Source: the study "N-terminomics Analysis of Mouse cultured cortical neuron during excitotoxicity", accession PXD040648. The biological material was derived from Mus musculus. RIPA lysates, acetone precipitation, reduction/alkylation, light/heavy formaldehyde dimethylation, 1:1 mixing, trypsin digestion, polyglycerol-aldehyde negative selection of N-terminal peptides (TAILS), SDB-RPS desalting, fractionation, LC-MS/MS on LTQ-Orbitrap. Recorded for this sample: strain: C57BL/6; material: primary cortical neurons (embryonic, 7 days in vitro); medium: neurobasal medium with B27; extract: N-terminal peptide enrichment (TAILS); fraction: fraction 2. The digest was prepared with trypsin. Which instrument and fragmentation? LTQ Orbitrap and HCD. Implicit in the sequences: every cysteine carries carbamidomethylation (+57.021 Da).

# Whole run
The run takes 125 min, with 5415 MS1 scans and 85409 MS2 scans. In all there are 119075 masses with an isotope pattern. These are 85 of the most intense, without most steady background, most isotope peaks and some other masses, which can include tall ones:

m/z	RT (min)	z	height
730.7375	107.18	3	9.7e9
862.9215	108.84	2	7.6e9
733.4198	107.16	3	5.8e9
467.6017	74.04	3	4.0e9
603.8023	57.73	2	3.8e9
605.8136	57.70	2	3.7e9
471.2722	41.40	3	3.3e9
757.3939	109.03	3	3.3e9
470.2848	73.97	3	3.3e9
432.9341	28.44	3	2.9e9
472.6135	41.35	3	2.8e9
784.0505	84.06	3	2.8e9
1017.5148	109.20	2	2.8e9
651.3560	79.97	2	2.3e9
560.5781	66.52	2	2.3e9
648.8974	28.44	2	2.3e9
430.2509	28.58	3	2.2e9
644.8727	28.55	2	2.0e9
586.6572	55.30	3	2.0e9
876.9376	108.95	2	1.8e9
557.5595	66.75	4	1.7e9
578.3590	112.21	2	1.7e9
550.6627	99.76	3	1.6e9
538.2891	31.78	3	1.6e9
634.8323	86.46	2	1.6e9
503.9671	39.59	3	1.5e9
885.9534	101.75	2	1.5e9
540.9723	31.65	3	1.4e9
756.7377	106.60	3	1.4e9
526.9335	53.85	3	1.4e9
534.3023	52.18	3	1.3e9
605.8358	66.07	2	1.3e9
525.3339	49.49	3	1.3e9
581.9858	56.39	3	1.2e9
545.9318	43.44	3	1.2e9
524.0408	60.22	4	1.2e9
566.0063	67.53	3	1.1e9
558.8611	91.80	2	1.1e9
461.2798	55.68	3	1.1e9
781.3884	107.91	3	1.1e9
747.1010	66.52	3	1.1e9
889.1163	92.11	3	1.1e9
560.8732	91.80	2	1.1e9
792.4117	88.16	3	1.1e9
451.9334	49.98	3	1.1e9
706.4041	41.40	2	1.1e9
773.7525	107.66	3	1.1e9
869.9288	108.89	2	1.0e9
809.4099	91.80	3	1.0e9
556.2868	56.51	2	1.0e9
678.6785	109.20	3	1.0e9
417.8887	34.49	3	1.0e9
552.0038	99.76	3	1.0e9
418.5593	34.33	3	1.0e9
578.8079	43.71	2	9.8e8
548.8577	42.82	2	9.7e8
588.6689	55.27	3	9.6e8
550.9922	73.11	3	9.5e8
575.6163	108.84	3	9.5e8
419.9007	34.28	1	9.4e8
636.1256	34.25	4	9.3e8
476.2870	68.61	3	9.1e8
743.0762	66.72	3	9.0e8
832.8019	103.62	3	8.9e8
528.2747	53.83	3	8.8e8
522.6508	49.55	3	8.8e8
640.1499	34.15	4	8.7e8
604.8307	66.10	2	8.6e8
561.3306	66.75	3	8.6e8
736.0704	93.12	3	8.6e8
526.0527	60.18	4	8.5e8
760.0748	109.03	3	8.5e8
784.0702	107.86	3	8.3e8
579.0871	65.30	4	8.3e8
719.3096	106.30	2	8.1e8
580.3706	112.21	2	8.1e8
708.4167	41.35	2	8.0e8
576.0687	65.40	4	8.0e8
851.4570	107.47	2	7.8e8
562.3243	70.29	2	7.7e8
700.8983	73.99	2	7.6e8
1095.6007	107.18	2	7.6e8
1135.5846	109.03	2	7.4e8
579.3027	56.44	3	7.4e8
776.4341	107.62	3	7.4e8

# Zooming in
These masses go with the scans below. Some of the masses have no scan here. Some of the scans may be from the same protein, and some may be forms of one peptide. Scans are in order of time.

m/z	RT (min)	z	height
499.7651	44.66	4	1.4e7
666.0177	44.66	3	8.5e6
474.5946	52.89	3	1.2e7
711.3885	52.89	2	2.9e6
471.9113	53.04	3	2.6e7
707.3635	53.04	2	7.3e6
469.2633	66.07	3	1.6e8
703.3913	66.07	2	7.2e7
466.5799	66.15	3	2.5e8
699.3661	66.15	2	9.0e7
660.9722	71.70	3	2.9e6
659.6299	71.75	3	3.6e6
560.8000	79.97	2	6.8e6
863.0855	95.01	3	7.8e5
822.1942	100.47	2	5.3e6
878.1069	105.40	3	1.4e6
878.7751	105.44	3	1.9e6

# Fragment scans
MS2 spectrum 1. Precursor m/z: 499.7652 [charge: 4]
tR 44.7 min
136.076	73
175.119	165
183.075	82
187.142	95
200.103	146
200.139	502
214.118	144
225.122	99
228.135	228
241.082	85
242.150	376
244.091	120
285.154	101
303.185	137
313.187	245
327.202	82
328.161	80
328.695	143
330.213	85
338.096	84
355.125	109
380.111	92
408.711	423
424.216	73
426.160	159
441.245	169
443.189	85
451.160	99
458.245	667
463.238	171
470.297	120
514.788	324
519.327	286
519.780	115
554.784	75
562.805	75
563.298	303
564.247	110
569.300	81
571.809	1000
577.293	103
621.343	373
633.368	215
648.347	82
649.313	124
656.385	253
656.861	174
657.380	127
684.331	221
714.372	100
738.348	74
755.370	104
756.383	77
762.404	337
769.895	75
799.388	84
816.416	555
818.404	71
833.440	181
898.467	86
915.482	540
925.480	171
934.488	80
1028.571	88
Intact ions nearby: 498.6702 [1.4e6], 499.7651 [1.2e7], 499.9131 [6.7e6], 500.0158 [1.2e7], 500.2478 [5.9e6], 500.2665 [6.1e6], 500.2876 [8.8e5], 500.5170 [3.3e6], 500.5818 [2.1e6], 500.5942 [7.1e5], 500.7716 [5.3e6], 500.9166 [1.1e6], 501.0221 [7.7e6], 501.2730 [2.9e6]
Assignments: y1 = 175.119 | y4 = 519.327 | y5 = 656.385 | y5++ = 328.695 | y6 = 816.416 | y6++ = 408.711 | y7 = 915.482 | y7++ = 458.245 | y8 = 1028.571 | y8++ = 514.788 | y9++ = 571.809 | y10++ = 621.343 | y11++ = 656.861 | y12++ = 714.372 | b2 = 242.150 | b3 = 313.187 | b4 = 441.245 | b5 = 569.300 | b6 = 684.331 | b7 = 755.370 | y6-NH3 = 799.388 | y9-H2O++ = 562.805 | y9-NH3++ = 563.298 | y11-NH3++ = 648.347 | y13-NH3++ = 769.895 | b2-NH3 = 225.122 | b4-NH3 = 424.216 | b7-NH3 = 738.348 | internal-QA = 200.103 | internal-NI-CO = 200.139 | internal-VN = 214.118 | internal-NI = 228.135 | internal-QD = 244.091 | internal-AVN = 285.154 | internal-VNI = 327.202 | internal-QAQ = 328.161 | internal-AQQD = 443.189
Assignment: LQAQQDAVNIVCHSK[Dimethyl]TR
Confidence: 85%
Next best: nothing close
Source protein: Isoform Rpn10B of 26S proteasome non-ATPase regulatory subunit 4 (Psmd4, O35226-2) (or a close relative)

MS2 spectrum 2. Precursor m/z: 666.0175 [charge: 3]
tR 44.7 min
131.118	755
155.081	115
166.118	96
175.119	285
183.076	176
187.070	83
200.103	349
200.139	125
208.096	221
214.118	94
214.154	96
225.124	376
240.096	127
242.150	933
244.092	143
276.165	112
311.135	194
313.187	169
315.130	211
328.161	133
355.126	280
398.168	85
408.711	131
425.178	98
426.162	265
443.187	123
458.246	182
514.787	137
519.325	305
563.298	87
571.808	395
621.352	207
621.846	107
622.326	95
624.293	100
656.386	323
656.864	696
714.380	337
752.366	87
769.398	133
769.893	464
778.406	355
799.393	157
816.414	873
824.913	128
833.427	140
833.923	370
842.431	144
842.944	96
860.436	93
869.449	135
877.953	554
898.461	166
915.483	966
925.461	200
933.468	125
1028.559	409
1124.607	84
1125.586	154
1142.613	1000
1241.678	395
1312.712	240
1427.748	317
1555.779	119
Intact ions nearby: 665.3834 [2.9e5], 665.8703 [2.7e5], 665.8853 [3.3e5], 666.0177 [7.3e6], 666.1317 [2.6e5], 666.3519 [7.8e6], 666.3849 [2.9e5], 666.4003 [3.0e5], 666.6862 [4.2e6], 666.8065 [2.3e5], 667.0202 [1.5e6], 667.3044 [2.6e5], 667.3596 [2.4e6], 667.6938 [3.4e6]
Same neutral mass as scan 1, at another charge and at about the same time. The peaks in common include that scan's y6++, y7, y7++, y8, y8++, y9++, y11++ and y12++.
Assignments: y1 = 175.119 | y2 = 276.165 | y4 = 519.325 | y5 = 656.386 | y6 = 816.414 | y6++ = 408.711 | y7 = 915.483 | y7++ = 458.246 | y8 = 1028.559 | y8++ = 514.787 | y9 = 1142.613 | y9++ = 571.808 | y10 = 1241.678 | y11 = 1312.712 | y11++ = 656.864 | y12 = 1427.748 | y12++ = 714.380 | y13++ = 778.406 | y14++ = 842.431 | y15++ = 877.953 | b2 = 242.150 | b3 = 313.187 | y6-NH3 = 799.393 | y7-NH3 = 898.461 | y9-H2O = 1124.607 | y9-NH3 = 1125.586 | y9-NH3++ = 563.298 | y13-H2O++ = 769.398 | y13-NH3++ = 769.893 | y14-H2O++ = 833.427 | y14-NH3++ = 833.923 | y15-NH3++ = 869.449 | y16-NH3++ = 933.468 | b2-NH3 = 225.124 | a2 = 214.154 | internal-DA = 187.070 | internal-QA = 200.103 | internal-VN = 214.118 | internal-QD = 244.092 | internal-QDA = 315.130 | internal-QAQ = 328.161 | internal-AQQD = 443.187
Assignment: LQAQQDAVNIVCHSK[Dimethyl]TR
Confidence: 90%
Next best: nothing close
Source protein: Isoform Rpn10B of 26S proteasome non-ATPase regulatory subunit 4 (Psmd4, O35226-2) (or a close relative)

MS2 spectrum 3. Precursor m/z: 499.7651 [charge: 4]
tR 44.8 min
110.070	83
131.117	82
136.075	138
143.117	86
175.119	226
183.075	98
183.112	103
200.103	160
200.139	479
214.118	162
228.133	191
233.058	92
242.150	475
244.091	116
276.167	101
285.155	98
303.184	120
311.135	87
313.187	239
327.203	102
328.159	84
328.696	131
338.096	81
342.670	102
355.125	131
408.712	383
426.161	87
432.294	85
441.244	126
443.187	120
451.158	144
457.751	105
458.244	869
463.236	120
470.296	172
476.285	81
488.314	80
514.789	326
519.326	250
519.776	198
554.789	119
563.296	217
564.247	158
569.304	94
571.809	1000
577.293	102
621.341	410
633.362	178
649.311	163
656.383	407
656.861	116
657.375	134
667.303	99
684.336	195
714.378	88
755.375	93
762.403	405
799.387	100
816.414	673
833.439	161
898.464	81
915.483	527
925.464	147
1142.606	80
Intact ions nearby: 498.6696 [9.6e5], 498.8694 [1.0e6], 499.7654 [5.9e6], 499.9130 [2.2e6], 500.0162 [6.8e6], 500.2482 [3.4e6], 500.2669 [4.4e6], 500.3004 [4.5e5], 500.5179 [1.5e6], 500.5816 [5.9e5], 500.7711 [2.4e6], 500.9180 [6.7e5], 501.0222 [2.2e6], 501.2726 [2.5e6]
Same precursor as scan 1 and at about the same time. Shared peaks include that scan's y6++, y7, y7++, y8++, y9++, y10++, y11++ and y12++.
Assignments: y1 = 175.119 | y2 = 276.167 | y3 = 432.294 | y4 = 519.326 | y5 = 656.383 | y5++ = 328.696 | y6 = 816.414 | y6++ = 408.712 | y7 = 915.483 | y7++ = 458.244 | y8++ = 514.789 | y9 = 1142.606 | y9++ = 571.809 | y10++ = 621.341 | y11++ = 656.861 | y12++ = 714.378 | b2 = 242.150 | b3 = 313.187 | b4 = 441.244 | b5 = 569.304 | b6 = 684.336 | b7 = 755.375 | y6-NH3 = 799.387 | y7-NH3 = 898.464 | y9-NH3++ = 563.296 | b6-NH3 = 667.303 | internal-QA = 200.103 | internal-NI-CO = 200.139 | internal-VN = 214.118 | internal-NI = 228.133 | internal-QD = 244.091 | internal-AVN = 285.155 | internal-VNI = 327.203 | internal-QAQ = 328.159 | internal-AQQD = 443.187 | imm H = 110.070
Assignment: LQAQQDAVNIVCHSK[Dimethyl]TR
Confidence: 90%
Next best: nothing close
Source protein: Isoform Rpn10B of 26S proteasome non-ATPase regulatory subunit 4 (Psmd4, O35226-2) (or a close relative)

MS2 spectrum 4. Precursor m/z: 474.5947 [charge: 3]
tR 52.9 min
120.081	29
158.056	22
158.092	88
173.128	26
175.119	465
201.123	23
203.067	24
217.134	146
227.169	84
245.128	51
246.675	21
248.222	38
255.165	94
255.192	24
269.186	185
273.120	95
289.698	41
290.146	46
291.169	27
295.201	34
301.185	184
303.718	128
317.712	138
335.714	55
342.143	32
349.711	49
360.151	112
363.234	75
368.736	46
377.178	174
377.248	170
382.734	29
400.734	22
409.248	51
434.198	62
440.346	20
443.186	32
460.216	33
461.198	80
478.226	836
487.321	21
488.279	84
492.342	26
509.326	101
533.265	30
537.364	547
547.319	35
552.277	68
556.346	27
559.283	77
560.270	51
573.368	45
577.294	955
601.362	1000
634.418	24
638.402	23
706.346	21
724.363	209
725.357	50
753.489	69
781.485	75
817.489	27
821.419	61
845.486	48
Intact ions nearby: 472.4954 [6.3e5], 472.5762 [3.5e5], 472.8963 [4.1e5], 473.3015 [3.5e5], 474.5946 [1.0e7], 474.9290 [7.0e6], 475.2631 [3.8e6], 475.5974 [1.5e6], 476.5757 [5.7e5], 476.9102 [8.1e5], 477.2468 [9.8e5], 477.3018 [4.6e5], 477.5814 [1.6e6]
Assignments: y1 = 175.119 | y2 = 290.146 | y3 = 377.178 | y4 = 478.226 | y5 = 577.294 | y6 = 724.363 | y7 = 821.419 | b3 = 487.321 | b4 = 601.362 | b4++ = 301.185 | b5++ = 349.711 | b6 = 845.486 | y1-NH3 = 158.092 | y2-NH3 = 273.120 | y3-NH3 = 360.151 | y4-H2O = 460.216 | y4-NH3 = 461.198 | y5-H2O = 559.283 | y5-NH3 = 560.270 | y6-H2O = 706.346 | b4-CH4SO = 537.364 | b5-CH4SO = 634.418 | b6-CH4SO = 781.485 | a4 = 573.368 | a6 = 817.489 | internal-VT-CO = 173.128 | internal-VT = 201.123 | internal-SD = 203.067 | internal-PF-CO = 217.134 | internal-PF = 245.128 | imm F = 120.081
Assignment: [Dimethyl:2H(4)]-M[Oxidation]K[Dimethyl:2H(4)]FNPFVTSDR
Confidence: 90%
Next best: nothing close
Source protein: Large ribosomal subunit protein uL24 (Rpl26, P61255)

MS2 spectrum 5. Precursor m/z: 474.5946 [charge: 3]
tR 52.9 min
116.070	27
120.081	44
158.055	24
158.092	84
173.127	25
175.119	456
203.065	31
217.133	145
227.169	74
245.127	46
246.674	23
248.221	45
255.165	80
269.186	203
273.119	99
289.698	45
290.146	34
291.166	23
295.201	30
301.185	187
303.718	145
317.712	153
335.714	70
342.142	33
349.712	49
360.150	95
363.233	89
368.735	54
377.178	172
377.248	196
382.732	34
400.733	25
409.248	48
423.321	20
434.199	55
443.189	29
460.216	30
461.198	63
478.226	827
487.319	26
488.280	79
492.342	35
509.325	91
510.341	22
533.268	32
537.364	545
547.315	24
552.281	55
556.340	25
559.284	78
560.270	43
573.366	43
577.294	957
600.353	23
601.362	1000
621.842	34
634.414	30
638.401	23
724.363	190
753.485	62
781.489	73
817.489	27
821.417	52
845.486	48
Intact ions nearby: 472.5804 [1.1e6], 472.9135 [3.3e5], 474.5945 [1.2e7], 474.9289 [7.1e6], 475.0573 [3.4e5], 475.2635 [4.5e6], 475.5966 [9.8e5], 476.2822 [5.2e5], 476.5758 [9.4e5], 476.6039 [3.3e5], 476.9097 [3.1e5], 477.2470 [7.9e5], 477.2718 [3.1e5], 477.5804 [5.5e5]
The same precursor as scan 4 and at about the same time. Shared peaks include that scan's b6, y1, y2, y3, y4, y5, y6 and y7.
Assignments: y1 = 175.119 | y2 = 290.146 | y3 = 377.178 | y4 = 478.226 | y5 = 577.294 | y6 = 724.363 | y7 = 821.417 | y10++ = 621.842 | b3 = 487.319 | b4 = 601.362 | b4++ = 301.185 | b5++ = 349.712 | b6 = 845.486 | y1-NH3 = 158.092 | y2-NH3 = 273.119 | y3-NH3 = 360.150 | y4-H2O = 460.216 | y4-NH3 = 461.198 | y5-H2O = 559.284 | y5-NH3 = 560.270 | b3-CH4SO = 423.321 | b4-CH4SO = 537.364 | b5-CH4SO = 634.414 | b6-CH4SO = 781.489 | a4 = 573.366 | a6 = 817.489 | internal-SD = 203.065 | internal-PF-CO = 217.133 | internal-PF = 245.127 | imm F = 120.081
Assignment: [Dimethyl:2H(4)]-M[Oxidation]K[Dimethyl:2H(4)]FNPFVTSDR
Confidence: 90%
Next best: nothing close
Source protein: Large ribosomal subunit protein uL24 (Rpl26, P61255)

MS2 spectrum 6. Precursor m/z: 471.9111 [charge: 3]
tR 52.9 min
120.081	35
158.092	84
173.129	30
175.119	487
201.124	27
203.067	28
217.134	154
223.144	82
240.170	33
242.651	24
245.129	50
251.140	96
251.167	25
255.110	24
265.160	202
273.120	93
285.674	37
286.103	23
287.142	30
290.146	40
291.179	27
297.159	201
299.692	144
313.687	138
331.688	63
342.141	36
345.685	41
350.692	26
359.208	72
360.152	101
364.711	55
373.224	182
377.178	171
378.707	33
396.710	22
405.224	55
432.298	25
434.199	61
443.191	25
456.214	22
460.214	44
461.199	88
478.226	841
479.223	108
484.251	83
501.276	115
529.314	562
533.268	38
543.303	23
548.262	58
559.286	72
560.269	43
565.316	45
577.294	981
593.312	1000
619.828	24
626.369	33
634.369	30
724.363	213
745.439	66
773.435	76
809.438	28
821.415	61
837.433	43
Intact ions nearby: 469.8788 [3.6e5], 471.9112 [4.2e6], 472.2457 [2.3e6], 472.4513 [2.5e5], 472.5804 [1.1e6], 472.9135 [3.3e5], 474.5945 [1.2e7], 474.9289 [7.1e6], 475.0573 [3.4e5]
Compared with scan 5, this peptide measures about 8.05 Da lighter. Shared peaks include scan 5's y1, y2, y3, y4, y5, y6 and y7. Shifted by that mass, divided by the ion's charge: that scan's b4 to 593.312, b4++ to 297.159, b5++ to 345.685, b6 to 837.433.
Assignments: y1 = 175.119 | y2 = 290.146 | y3 = 377.178 | y4 = 478.226 | y5 = 577.294 | y6 = 724.363 | y7 = 821.415 | y10++ = 619.828 | b4 = 593.312 | b4++ = 297.159 | b5++ = 345.685 | b6 = 837.433 | y1-NH3 = 158.092 | y2-NH3 = 273.120 | y3-NH3 = 360.152 | y4-H2O = 460.214 | y4-NH3 = 461.199 | y5-H2O = 559.286 | y5-NH3 = 560.269 | b4-CH4SO = 529.314 | b5-CH4SO = 626.369 | b6-CH4SO = 773.435 | a4 = 565.316 | a6 = 809.438 | internal-VT-CO = 173.129 | internal-VT = 201.124 | internal-SD = 203.067 | internal-PF-CO = 217.134 | internal-PF = 245.129 | imm F = 120.081
Assignment: [Dimethyl]-M[Oxidation]K[Dimethyl]FNPFVTSDR
Confidence: 90%
Next best: nothing close
Source protein: Large ribosomal subunit protein uL24 (Rpl26, P61255)

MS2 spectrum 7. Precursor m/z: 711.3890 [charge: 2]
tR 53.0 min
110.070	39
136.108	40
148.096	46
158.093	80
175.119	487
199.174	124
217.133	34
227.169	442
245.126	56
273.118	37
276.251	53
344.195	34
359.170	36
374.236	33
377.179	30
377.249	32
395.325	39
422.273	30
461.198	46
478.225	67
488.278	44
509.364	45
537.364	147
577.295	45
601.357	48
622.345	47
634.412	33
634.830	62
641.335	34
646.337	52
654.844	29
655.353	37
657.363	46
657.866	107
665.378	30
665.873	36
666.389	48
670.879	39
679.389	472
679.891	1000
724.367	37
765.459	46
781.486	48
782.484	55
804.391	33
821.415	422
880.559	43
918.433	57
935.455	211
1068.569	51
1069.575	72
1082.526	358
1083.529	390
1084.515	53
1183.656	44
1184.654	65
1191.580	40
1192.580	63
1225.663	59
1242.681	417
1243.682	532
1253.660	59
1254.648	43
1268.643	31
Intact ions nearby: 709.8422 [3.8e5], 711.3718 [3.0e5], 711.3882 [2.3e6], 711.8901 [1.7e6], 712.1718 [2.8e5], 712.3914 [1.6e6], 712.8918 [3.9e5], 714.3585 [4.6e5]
Same neutral mass as scan 4, in a different charge state and at about the same time. Shared peaks include scan 4's b4, y1, y3, y4, y5, y6 and y7.
Assignments: y1 = 175.119 | y3 = 377.179 | y4 = 478.225 | y5 = 577.295 | y6 = 724.367 | y7 = 821.415 | y8 = 935.455 | y9 = 1082.526 | y10 = 1242.681 | b4 = 601.357 | y1-NH3 = 158.093 | y2-NH3 = 273.118 | y3-H2O = 359.170 | y4-NH3 = 461.198 | y7-NH3 = 804.391 | y8-NH3 = 918.433 | y10-NH3 = 1225.663 | b2-CH4SO = 276.251 | b4-CH4SO = 537.364 | b5-CH4SO = 634.412 | b6-CH4SO = 781.486 | b7-CH4SO = 880.559 | b10-CH4SO = 1183.656 | p-CH4SO++ = 679.389 | internal-PFV = 344.195 | internal-K[Dimethyl:2H(4)]FN = 422.273 | y9 13C = 1083.529 | y10 13C = 1243.682
Assignment: [Dimethyl:2H(4)]-M[Oxidation]K[Dimethyl:2H(4)]FNPFVTSDR
Confidence: 90%
Next best: nothing close
Source protein: Large ribosomal subunit protein uL24 (Rpl26, P61255)

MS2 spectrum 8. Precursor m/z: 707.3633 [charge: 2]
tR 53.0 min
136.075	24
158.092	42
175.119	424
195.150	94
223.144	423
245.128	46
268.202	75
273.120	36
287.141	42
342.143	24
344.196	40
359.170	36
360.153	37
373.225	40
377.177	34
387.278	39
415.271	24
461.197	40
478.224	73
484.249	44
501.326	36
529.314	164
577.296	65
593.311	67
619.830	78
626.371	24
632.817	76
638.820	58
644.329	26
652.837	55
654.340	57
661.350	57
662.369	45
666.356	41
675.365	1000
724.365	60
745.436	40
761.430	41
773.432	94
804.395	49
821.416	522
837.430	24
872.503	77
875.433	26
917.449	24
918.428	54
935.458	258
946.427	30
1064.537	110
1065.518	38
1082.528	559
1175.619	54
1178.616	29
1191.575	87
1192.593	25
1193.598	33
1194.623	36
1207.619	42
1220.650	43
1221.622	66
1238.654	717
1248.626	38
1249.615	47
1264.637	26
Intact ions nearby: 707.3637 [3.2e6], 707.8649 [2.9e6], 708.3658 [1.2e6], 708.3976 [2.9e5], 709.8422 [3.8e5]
Same neutral mass as scan 6, at another charge and at about the same time. Recurring here: scan 6's b6, y1, y3, y4, y5, y6, y7 and y10++.
Assignments: y1 = 175.119 | y3 = 377.177 | y4 = 478.224 | y5 = 577.296 | y6 = 724.365 | y7 = 821.416 | y8 = 935.458 | y9 = 1082.528 | y10 = 1238.654 | y10++ = 619.830 | b4 = 593.311 | b6 = 837.430 | y1-NH3 = 158.092 | y2-NH3 = 273.120 | y3-H2O = 359.170 | y3-NH3 = 360.153 | y4-NH3 = 461.197 | y7-NH3 = 804.395 | y8-H2O = 917.449 | y8-NH3 = 918.428 | y10-H2O = 1220.650 | y10-NH3 = 1221.622 | b2-CH4SO = 268.202 | b3-CH4SO = 415.271 | b4-CH4SO = 529.314 | b6-CH4SO = 773.432 | b7-CH4SO = 872.503 | p-CH4SO++ = 675.365 | internal-PF = 245.128 | internal-PFV = 344.196
Assignment: [Dimethyl]-M[Oxidation]K[Dimethyl]FNPFVTSDR
Confidence: 90%
Next best: nothing close
Source protein: Large ribosomal subunit protein uL24 (Rpl26, P61255)

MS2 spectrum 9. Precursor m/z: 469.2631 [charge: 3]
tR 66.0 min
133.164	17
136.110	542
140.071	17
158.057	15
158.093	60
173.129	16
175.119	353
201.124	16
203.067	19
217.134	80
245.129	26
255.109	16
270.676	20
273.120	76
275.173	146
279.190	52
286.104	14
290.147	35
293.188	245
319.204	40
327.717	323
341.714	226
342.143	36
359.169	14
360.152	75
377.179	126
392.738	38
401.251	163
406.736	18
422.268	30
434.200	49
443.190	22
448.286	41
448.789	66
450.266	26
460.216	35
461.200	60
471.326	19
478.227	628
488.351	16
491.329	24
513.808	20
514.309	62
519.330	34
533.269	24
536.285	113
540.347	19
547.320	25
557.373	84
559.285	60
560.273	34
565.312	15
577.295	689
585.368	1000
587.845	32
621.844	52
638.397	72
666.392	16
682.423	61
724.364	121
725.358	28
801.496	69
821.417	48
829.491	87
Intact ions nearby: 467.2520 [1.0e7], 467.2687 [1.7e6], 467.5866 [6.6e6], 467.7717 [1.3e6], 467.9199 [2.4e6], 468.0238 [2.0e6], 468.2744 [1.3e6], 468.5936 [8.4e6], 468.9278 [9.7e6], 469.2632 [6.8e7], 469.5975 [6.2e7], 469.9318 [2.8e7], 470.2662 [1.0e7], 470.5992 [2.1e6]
Against scan 5, the neutral mass is about 15.99 Da lighter. Recurring here: scan 5's y1, y2, y3, y4, y5, y6, y7 and y10++. Moved by the same mass, divided by the ion's charge: that scan's b3 to 471.326, b4 to 585.368, b4++ to 293.188, b5++ to 341.714, b6 to 829.491.
Assignments: y1 = 175.119 | y2 = 290.147 | y3 = 377.179 | y4 = 478.227 | y5 = 577.295 | y6 = 724.364 | y7 = 821.417 | y10++ = 621.844 | b3 = 471.326 | b4 = 585.368 | b4++ = 293.188 | b5 = 682.423 | b5++ = 341.714 | b6 = 829.491 | y1-NH3 = 158.093 | y2-NH3 = 273.120 | y3-H2O = 359.169 | y3-NH3 = 360.152 | y4-H2O = 460.216 | y4-NH3 = 461.200 | y5-H2O = 559.285 | y5-NH3 = 560.273 | b6-NH3++ = 406.736 | a1 = 136.110 | a4 = 557.373 | a6 = 801.496 | internal-VT-CO = 173.129 | internal-VT = 201.124 | internal-SD = 203.067 | internal-PF-CO = 217.134 | internal-PF = 245.129 | internal-K[Dimethyl:2H(4)]FN = 422.268
Assignment: [Dimethyl:2H(4)]-MK[Dimethyl:2H(4)]FNPFVTSDR
Confidence: 90%
Next best: nothing close
Source protein: Large ribosomal subunit protein uL24 (Rpl26, P61255)

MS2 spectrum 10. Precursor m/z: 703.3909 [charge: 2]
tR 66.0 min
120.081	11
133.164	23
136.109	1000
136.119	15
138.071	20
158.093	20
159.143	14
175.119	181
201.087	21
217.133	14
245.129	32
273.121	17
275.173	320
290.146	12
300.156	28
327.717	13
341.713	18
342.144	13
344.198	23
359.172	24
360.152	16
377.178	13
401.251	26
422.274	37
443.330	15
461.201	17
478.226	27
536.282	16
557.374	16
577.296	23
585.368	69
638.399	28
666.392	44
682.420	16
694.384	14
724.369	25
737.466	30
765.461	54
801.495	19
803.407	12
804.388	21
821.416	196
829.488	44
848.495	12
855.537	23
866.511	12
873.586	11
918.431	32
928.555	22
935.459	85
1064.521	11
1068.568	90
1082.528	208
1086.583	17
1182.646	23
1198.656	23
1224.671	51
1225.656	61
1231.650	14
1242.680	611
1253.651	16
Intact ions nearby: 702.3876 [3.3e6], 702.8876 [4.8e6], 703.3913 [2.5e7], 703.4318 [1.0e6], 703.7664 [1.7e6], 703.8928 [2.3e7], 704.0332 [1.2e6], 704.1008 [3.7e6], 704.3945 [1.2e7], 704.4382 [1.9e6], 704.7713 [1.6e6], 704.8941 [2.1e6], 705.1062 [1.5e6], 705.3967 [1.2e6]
The same neutral mass as scan 9, at another charge and at about the same time. Shared peaks include scan 9's b6, y1, y2, y3, y4, y5, y6 and y7.
Assignments: y1 = 175.119 | y2 = 290.146 | y3 = 377.178 | y4 = 478.226 | y5 = 577.296 | y6 = 724.369 | y7 = 821.416 | y8 = 935.459 | y9 = 1082.528 | y10 = 1242.680 | b4 = 585.368 | b5 = 682.420 | b5++ = 341.713 | b6 = 829.488 | b7 = 928.555 | y1-NH3 = 158.093 | y2-NH3 = 273.121 | y3-NH3 = 360.152 | y4-NH3 = 461.201 | y7-H2O = 803.407 | y7-NH3 = 804.388 | y8-NH3 = 918.431 | y9-H2O = 1064.521 | y10-H2O = 1224.671 | y10-NH3 = 1225.656 | a1 = 136.109 | a3 = 443.330 | a4 = 557.374 | a6 = 801.495 | p-H2O++ = 694.384 | internal-PF-CO = 217.133 | internal-PF = 245.129 | internal-PFV = 344.198 | internal-FNP = 359.172 | imm F = 120.081
Assignment: [Dimethyl:2H(4)]-MK[Dimethyl:2H(4)]FNPFVTSDR
Confidence: 90%
Next best: nothing close
Source protein: Large ribosomal subunit protein uL24 (Rpl26, P61255)

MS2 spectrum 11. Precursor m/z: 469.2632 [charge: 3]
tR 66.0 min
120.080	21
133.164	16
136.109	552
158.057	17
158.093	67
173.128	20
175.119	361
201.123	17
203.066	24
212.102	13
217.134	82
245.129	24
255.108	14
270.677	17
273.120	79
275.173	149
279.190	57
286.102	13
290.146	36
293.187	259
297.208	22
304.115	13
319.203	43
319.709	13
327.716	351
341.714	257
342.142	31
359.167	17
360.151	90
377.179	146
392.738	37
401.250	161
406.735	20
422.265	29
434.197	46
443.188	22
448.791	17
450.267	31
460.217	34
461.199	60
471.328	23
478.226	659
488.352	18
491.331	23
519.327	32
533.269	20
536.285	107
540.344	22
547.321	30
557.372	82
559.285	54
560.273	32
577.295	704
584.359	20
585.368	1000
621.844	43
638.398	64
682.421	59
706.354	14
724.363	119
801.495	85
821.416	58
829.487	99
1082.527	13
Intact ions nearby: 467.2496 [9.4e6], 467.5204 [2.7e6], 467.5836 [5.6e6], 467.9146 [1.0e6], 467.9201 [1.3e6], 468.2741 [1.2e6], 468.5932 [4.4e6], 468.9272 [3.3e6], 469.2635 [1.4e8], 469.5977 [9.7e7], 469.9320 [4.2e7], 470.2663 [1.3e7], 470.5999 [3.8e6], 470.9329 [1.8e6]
The same precursor as scan 9 and at about the same time. Recurring here: scan 9's y1, y2, y3, y4, y5, y6, y7 and y10++.
Assignments: y1 = 175.119 | y2 = 290.146 | y3 = 377.179 | y4 = 478.226 | y5 = 577.295 | y6 = 724.363 | y7 = 821.416 | y9 = 1082.527 | y10++ = 621.844 | b3 = 471.328 | b4 = 585.368 | b4++ = 293.187 | b5 = 682.421 | b5++ = 341.714 | b6 = 829.487 | y1-NH3 = 158.093 | y2-NH3 = 273.120 | y3-H2O = 359.167 | y3-NH3 = 360.151 | y4-H2O = 460.217 | y4-NH3 = 461.199 | y5-H2O = 559.285 | y5-NH3 = 560.273 | y6-H2O = 706.354 | b6-NH3++ = 406.735 | a1 = 136.109 | a4 = 557.372 | a6 = 801.495 | internal-VT-CO = 173.128 | internal-VT = 201.123 | internal-SD = 203.066 | internal-NP = 212.102 | internal-PF-CO = 217.134 | internal-PF = 245.129 | internal-TSD-H2O = 286.102 | internal-TSD = 304.115 | internal-K[Dimethyl:2H(4)]FNP = 519.327 | imm F = 120.080
Assignment: [Dimethyl:2H(4)]-MK[Dimethyl:2H(4)]FNPFVTSDR
Confidence: 90%
Next best: nothing close
Source protein: Large ribosomal subunit protein uL24 (Rpl26, P61255)

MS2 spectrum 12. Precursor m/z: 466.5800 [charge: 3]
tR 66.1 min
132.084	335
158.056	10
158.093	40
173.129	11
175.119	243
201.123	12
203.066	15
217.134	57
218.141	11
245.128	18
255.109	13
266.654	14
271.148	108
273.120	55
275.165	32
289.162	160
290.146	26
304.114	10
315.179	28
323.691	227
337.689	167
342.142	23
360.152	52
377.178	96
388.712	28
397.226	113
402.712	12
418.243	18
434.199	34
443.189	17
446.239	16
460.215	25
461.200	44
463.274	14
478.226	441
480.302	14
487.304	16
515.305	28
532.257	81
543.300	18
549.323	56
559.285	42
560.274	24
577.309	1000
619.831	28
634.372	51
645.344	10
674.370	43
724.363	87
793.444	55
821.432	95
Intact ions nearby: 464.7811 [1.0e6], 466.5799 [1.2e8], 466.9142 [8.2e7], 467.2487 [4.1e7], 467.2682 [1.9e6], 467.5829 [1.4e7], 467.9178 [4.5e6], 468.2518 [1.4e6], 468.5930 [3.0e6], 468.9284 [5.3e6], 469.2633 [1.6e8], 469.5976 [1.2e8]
Relative to scan 6, the neutral mass is about 15.99 Da lighter. Shared peaks include that scan's y1, y2, y3, y4, y6 and y10++. Shifted by that mass, divided by the ion's charge: that scan's b4++ to 289.162, b5++ to 337.689, b6 to 821.432.
Assignments: y1 = 175.119 | y2 = 290.146 | y3 = 377.178 | y4 = 478.226 | y6 = 724.363 | y10++ = 619.831 | b3 = 463.274 | b4++ = 289.162 | b5 = 674.370 | b5++ = 337.689 | b6 = 821.432 | y1-NH3 = 158.093 | y2-NH3 = 273.120 | y3-NH3 = 360.152 | y4-H2O = 460.215 | y4-NH3 = 461.200 | y5-H2O = 559.285 | y5-NH3 = 560.274 | b6-NH3++ = 402.712 | a1 = 132.084 | a6 = 793.444 | internal-VT-CO = 173.129 | internal-VT = 201.123 | internal-SD = 203.066 | internal-PF-CO = 217.134 | internal-PF = 245.128 | internal-TSD = 304.114 | internal-K[Dimethyl]FN = 418.243
Assignment: [Dimethyl]-MK[Dimethyl]FNPFVTSDR
Confidence: 90%
Next best: nothing close
Source protein: Large ribosomal subunit protein uL24 (Rpl26, P61255)

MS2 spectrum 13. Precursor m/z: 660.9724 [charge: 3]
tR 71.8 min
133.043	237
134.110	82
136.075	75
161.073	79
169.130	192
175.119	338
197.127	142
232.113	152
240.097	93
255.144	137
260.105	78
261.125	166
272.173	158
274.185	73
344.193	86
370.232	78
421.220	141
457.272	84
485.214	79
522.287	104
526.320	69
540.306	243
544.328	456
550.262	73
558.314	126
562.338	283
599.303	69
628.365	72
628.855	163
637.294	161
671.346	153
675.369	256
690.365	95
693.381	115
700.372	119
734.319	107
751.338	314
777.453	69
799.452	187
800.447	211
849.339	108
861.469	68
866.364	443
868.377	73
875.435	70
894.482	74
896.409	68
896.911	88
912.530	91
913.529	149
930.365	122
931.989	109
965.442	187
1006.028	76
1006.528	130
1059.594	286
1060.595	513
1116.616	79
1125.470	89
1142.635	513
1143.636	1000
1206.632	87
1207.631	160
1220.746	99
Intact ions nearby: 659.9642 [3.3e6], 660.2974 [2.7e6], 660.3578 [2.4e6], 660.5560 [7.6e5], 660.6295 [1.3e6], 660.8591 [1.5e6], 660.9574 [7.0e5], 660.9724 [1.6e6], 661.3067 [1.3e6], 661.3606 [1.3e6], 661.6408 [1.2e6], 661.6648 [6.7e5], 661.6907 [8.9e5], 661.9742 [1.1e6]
Assignments: y1 = 175.119 | y3 = 485.214 | y7 = 930.365 | b5 = 562.338 | b6 = 693.381 | y3-CH4SO = 421.220 | y4-CH4SO = 550.262 | y5-CH4SO = 637.294 | y6-CH4SO = 751.338 | y7-CH4SO = 866.364 | y9-CH4SO = 1125.470 | b5-H2O = 544.328 | b6-H2O = 675.369 | imm C(cam) = 133.043 | imm Y = 136.075
Assignment: [Dimethyl:2H(4)]-VLESTMVCVDNSEYM[Oxidation]R
Confidence: 40%
Next best: nothing close
Source protein: Isoform Rpn10B of 26S proteasome non-ATPase regulatory subunit 4 (Psmd4, O35226-2) (or a close relative), if the peptide is right

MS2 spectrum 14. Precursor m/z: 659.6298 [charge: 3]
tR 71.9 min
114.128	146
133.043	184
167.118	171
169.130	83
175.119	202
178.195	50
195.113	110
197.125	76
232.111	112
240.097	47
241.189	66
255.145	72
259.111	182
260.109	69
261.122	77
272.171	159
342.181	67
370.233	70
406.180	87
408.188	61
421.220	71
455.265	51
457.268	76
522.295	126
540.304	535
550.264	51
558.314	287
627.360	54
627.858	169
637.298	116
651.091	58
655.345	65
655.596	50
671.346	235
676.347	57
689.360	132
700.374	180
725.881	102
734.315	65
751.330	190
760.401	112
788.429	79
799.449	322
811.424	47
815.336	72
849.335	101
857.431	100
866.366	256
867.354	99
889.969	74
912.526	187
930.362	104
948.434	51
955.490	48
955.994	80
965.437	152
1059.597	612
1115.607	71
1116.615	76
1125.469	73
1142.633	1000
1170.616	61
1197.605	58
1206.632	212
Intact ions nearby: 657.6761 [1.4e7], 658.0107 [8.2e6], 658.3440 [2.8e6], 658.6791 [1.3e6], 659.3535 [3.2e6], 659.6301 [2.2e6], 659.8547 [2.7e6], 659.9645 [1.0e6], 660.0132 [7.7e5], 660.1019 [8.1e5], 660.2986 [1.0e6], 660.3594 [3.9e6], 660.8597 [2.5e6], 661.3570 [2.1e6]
Assignments: y1 = 175.119 | y6 = 815.336 | y7 = 930.362 | b2 = 241.189 | b3 = 370.233 | b4 = 457.268 | b5 = 558.314 | b6 = 689.360 | b7 = 788.429 | y3-CH4SO = 421.220 | y4-CH4SO = 550.264 | y5-CH4SO = 637.298 | y7-CH4SO = 866.366 | y8-CH4SO = 965.437 | y9-CH4SO = 1125.469 | b5-H2O = 540.304 | b6-H2O = 671.346 | imm C(cam) = 133.043
Assignment: [Dimethyl]-VLESTMVCVDNSEYM[Oxidation]R
Confidence: 90%
Next best: nothing close
Source protein: Isoform Rpn10B of 26S proteasome non-ATPase regulatory subunit 4 (Psmd4, O35226-2) (or a close relative)

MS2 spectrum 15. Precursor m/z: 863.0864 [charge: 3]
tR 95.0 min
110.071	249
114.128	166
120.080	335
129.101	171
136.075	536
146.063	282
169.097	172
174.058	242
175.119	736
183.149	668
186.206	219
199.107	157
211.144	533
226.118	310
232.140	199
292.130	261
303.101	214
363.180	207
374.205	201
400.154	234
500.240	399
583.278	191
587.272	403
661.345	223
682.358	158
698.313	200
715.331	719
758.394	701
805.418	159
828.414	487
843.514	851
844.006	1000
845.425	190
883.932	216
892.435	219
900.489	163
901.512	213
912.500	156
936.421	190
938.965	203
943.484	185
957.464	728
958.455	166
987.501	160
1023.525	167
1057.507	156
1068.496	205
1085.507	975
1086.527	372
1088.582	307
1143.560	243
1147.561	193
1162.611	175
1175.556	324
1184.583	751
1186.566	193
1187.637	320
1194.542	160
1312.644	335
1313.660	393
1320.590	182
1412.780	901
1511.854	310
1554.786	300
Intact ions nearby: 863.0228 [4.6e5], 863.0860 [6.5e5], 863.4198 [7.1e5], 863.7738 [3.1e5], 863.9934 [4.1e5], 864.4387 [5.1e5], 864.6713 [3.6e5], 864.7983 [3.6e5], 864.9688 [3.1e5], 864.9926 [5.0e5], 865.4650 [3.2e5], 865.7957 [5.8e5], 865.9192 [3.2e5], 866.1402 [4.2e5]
Assignments: y1 = 175.119 | y2 = 232.140 | y3 = 363.180 | y4 = 500.240 | y5 = 587.272 | y6 = 715.331 | y7 = 828.414 | y8 = 957.464 | y9 = 1085.507 | y10 = 1184.583 | y11 = 1312.644 | y13 = 1554.786 | b1 = 174.058 | b2 = 303.101 | b3 = 400.154 | y9-NH3 = 1068.496 | y15-NH3++ = 883.932 | a1 = 146.063 | internal-PL-CO = 183.149 | internal-PL = 211.144 | internal-YQ = 292.130 | internal-PLY = 374.205 | imm H = 110.071 | imm Y = 136.075
Assignment: [Acetyl]-MEPLYQQTNKQVQEIQSHMGR
Confidence: 99%
Next best: nothing close
Source protein: Golgi SNAP receptor complex member 2 (Gosr2, O35166)

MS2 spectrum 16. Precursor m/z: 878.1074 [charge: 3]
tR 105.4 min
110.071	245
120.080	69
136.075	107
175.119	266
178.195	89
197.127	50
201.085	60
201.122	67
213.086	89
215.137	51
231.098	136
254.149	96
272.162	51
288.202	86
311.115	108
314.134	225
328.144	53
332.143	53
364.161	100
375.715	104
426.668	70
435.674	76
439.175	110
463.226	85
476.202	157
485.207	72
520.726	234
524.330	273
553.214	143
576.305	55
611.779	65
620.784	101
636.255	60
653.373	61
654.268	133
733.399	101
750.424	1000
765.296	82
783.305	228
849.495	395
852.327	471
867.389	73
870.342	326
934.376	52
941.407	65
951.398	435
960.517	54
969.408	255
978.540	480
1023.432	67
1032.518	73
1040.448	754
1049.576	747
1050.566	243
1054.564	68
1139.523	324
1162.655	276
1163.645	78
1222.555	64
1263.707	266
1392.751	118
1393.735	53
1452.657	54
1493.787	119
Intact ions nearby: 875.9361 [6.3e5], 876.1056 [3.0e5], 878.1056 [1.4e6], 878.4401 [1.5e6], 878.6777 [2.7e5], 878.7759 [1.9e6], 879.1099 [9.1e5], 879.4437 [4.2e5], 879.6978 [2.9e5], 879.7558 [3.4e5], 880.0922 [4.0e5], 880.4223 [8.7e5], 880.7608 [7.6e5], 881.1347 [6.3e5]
Assignments: y1 = 175.119 | y2 = 288.202 | y4 = 524.330 | y5 = 653.373 | y6 = 750.424 | y6++ = 375.715 | y7 = 849.495 | y8 = 978.540 | y9 = 1049.576 | y10 = 1162.655 | y11 = 1263.707 | y12 = 1392.751 | y13 = 1493.787 | b2 = 311.115 | b3 = 439.175 | b4 = 553.214 | b5 = 654.268 | b6 = 783.305 | b7 = 870.342 | b7++ = 435.674 | b8 = 969.408 | b8++ = 485.207 | b9 = 1040.448 | b9++ = 520.726 | b10 = 1139.523 | b11++ = 620.784 | y6-NH3 = 733.399 | y8-H2O = 960.517 | b5-H2O = 636.255 | b6-H2O = 765.296 | b7-H2O = 852.327 | b7-H2O++ = 426.668 | b8-H2O = 951.398 | b8-H2O++ = 476.202 | b9-NH3 = 1023.432 | b11-H2O = 1222.555 | b11-H2O++ = 611.779 | b13-H2O = 1452.657 | a8 = 941.407 | internal-VP = 197.127 | internal-AE = 201.085 | internal-VT = 201.122 | internal-TE-H2O = 213.086 | internal-TL = 215.137 | internal-TE = 231.098 | internal-AVT-H2O = 254.149 | internal-AVT = 272.162 | internal-TET-H2O = 314.134 | internal-TET = 332.143 | internal-PEH = 364.161 | internal-VPEH = 463.226 | imm H = 110.071
Assignment: [Acetyl]-MHQNTESVAVTETLAEVPEHVLR
Confidence: 99%
Next best: nothing close
Source protein: PR domain zinc finger protein 2 (Prdm2, A2A7B5)

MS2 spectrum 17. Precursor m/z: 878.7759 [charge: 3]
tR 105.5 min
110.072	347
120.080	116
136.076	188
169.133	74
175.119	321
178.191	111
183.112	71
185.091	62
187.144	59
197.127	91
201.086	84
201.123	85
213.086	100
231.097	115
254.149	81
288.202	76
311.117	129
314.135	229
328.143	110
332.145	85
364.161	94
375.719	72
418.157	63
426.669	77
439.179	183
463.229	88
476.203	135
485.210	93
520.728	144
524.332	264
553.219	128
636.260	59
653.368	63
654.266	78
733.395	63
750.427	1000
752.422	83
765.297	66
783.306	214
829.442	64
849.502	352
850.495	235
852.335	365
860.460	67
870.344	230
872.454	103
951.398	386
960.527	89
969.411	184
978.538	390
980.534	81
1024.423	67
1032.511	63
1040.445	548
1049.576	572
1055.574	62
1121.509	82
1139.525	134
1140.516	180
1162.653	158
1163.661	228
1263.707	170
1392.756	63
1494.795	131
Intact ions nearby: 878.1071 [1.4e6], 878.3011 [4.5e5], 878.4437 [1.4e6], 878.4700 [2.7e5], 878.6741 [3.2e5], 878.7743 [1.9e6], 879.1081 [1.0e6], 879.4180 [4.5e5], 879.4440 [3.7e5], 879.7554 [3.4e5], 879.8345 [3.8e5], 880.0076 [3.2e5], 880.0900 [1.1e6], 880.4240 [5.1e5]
Against scan 16, this peptide measures about 2.01 Da heavier. The peaks in common include scan 16's y6, y6++, y7, y8, y9, y10, y11 and y12.
Assignments: y1 = 175.119 | y2 = 288.202 | y4 = 524.332 | y5 = 653.368 | y6 = 750.427 | y6++ = 375.719 | y7 = 849.502 | y8 = 978.538 | y9 = 1049.576 | y10 = 1162.653 | y11 = 1263.707 | y12 = 1392.756 | y6-NH3 = 733.395 | y8-H2O = 960.527 | internal-TET-H2O = 314.135 | internal-TET = 332.145 | internal-PEH = 364.161 | internal-VPEH = 463.229 | imm H = 110.072 | y10 13C = 1163.661
Assignment: [Dimethyl]-M[Oxidation]HQNTESVAVTETLAEVPEHVLR
Confidence: 90%
Next best: nothing close
Source protein: PR domain zinc finger protein 2 (Prdm2, A2A7B5)

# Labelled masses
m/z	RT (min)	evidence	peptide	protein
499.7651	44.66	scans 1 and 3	LQAQQDAVNIVCHSK[Dimethyl]TR	Psmd4 (or a close relative)
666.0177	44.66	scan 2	LQAQQDAVNIVCHSK[Dimethyl]TR	Psmd4 (or a close relative)
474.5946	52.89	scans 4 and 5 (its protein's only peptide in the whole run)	[Dimethyl:2H(4)]-M[Oxidation]K[Dimethyl:2H(4)]FNPFVTSDR	Rpl26 (rests on one peptide)
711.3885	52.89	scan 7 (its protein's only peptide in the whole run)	[Dimethyl:2H(4)]-M[Oxidation]K[Dimethyl:2H(4)]FNPFVTSDR	Rpl26 (rests on one peptide)
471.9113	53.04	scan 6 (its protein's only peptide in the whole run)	[Dimethyl]-M[Oxidation]K[Dimethyl]FNPFVTSDR	Rpl26 (rests on one peptide)
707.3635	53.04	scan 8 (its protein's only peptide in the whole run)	[Dimethyl]-M[Oxidation]K[Dimethyl]FNPFVTSDR	Rpl26 (rests on one peptide)
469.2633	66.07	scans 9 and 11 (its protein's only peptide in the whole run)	[Dimethyl:2H(4)]-MK[Dimethyl:2H(4)]FNPFVTSDR	Rpl26 (rests on one peptide)
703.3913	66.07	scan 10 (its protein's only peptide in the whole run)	[Dimethyl:2H(4)]-MK[Dimethyl:2H(4)]FNPFVTSDR	Rpl26 (rests on one peptide)
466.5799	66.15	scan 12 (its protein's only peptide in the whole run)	[Dimethyl]-MK[Dimethyl]FNPFVTSDR	Rpl26 (rests on one peptide)
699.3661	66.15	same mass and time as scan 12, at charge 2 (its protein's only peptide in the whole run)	[Dimethyl]-MK[Dimethyl]FNPFVTSDR	Rpl26 (rests on one peptide)
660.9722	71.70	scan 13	[Dimethyl:2H(4)]-VLESTMVCVDNSEYM[Oxidation]R (only a guess)	Psmd4 (or a close relative), if the peptide is right
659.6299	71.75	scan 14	[Dimethyl]-VLESTMVCVDNSEYM[Oxidation]R	Psmd4 (or a close relative)
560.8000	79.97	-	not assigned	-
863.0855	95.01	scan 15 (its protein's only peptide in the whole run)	[Acetyl]-MEPLYQQTNKQVQEIQSHMGR	Gosr2 (rests on one peptide)
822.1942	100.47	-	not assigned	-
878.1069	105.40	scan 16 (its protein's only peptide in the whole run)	[Acetyl]-MHQNTESVAVTETLAEVPEHVLR	Prdm2 (rests on one peptide)
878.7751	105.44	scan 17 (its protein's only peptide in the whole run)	[Dimethyl]-M[Oxidation]HQNTESVAVTETLAEVPEHVLR	Prdm2 (rests on one peptide)

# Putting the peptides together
- Scans 1, 2, 3 and 14: 2 peptides of Isoform Rpn10B of 26S proteasome non-ATPase regulatory subunit 4 (Psmd4, O35226-2). These scans cover residues 2-17 and 26-42 of its 379 residues. Each could also come from a close relative. Scan 13 may belong here too.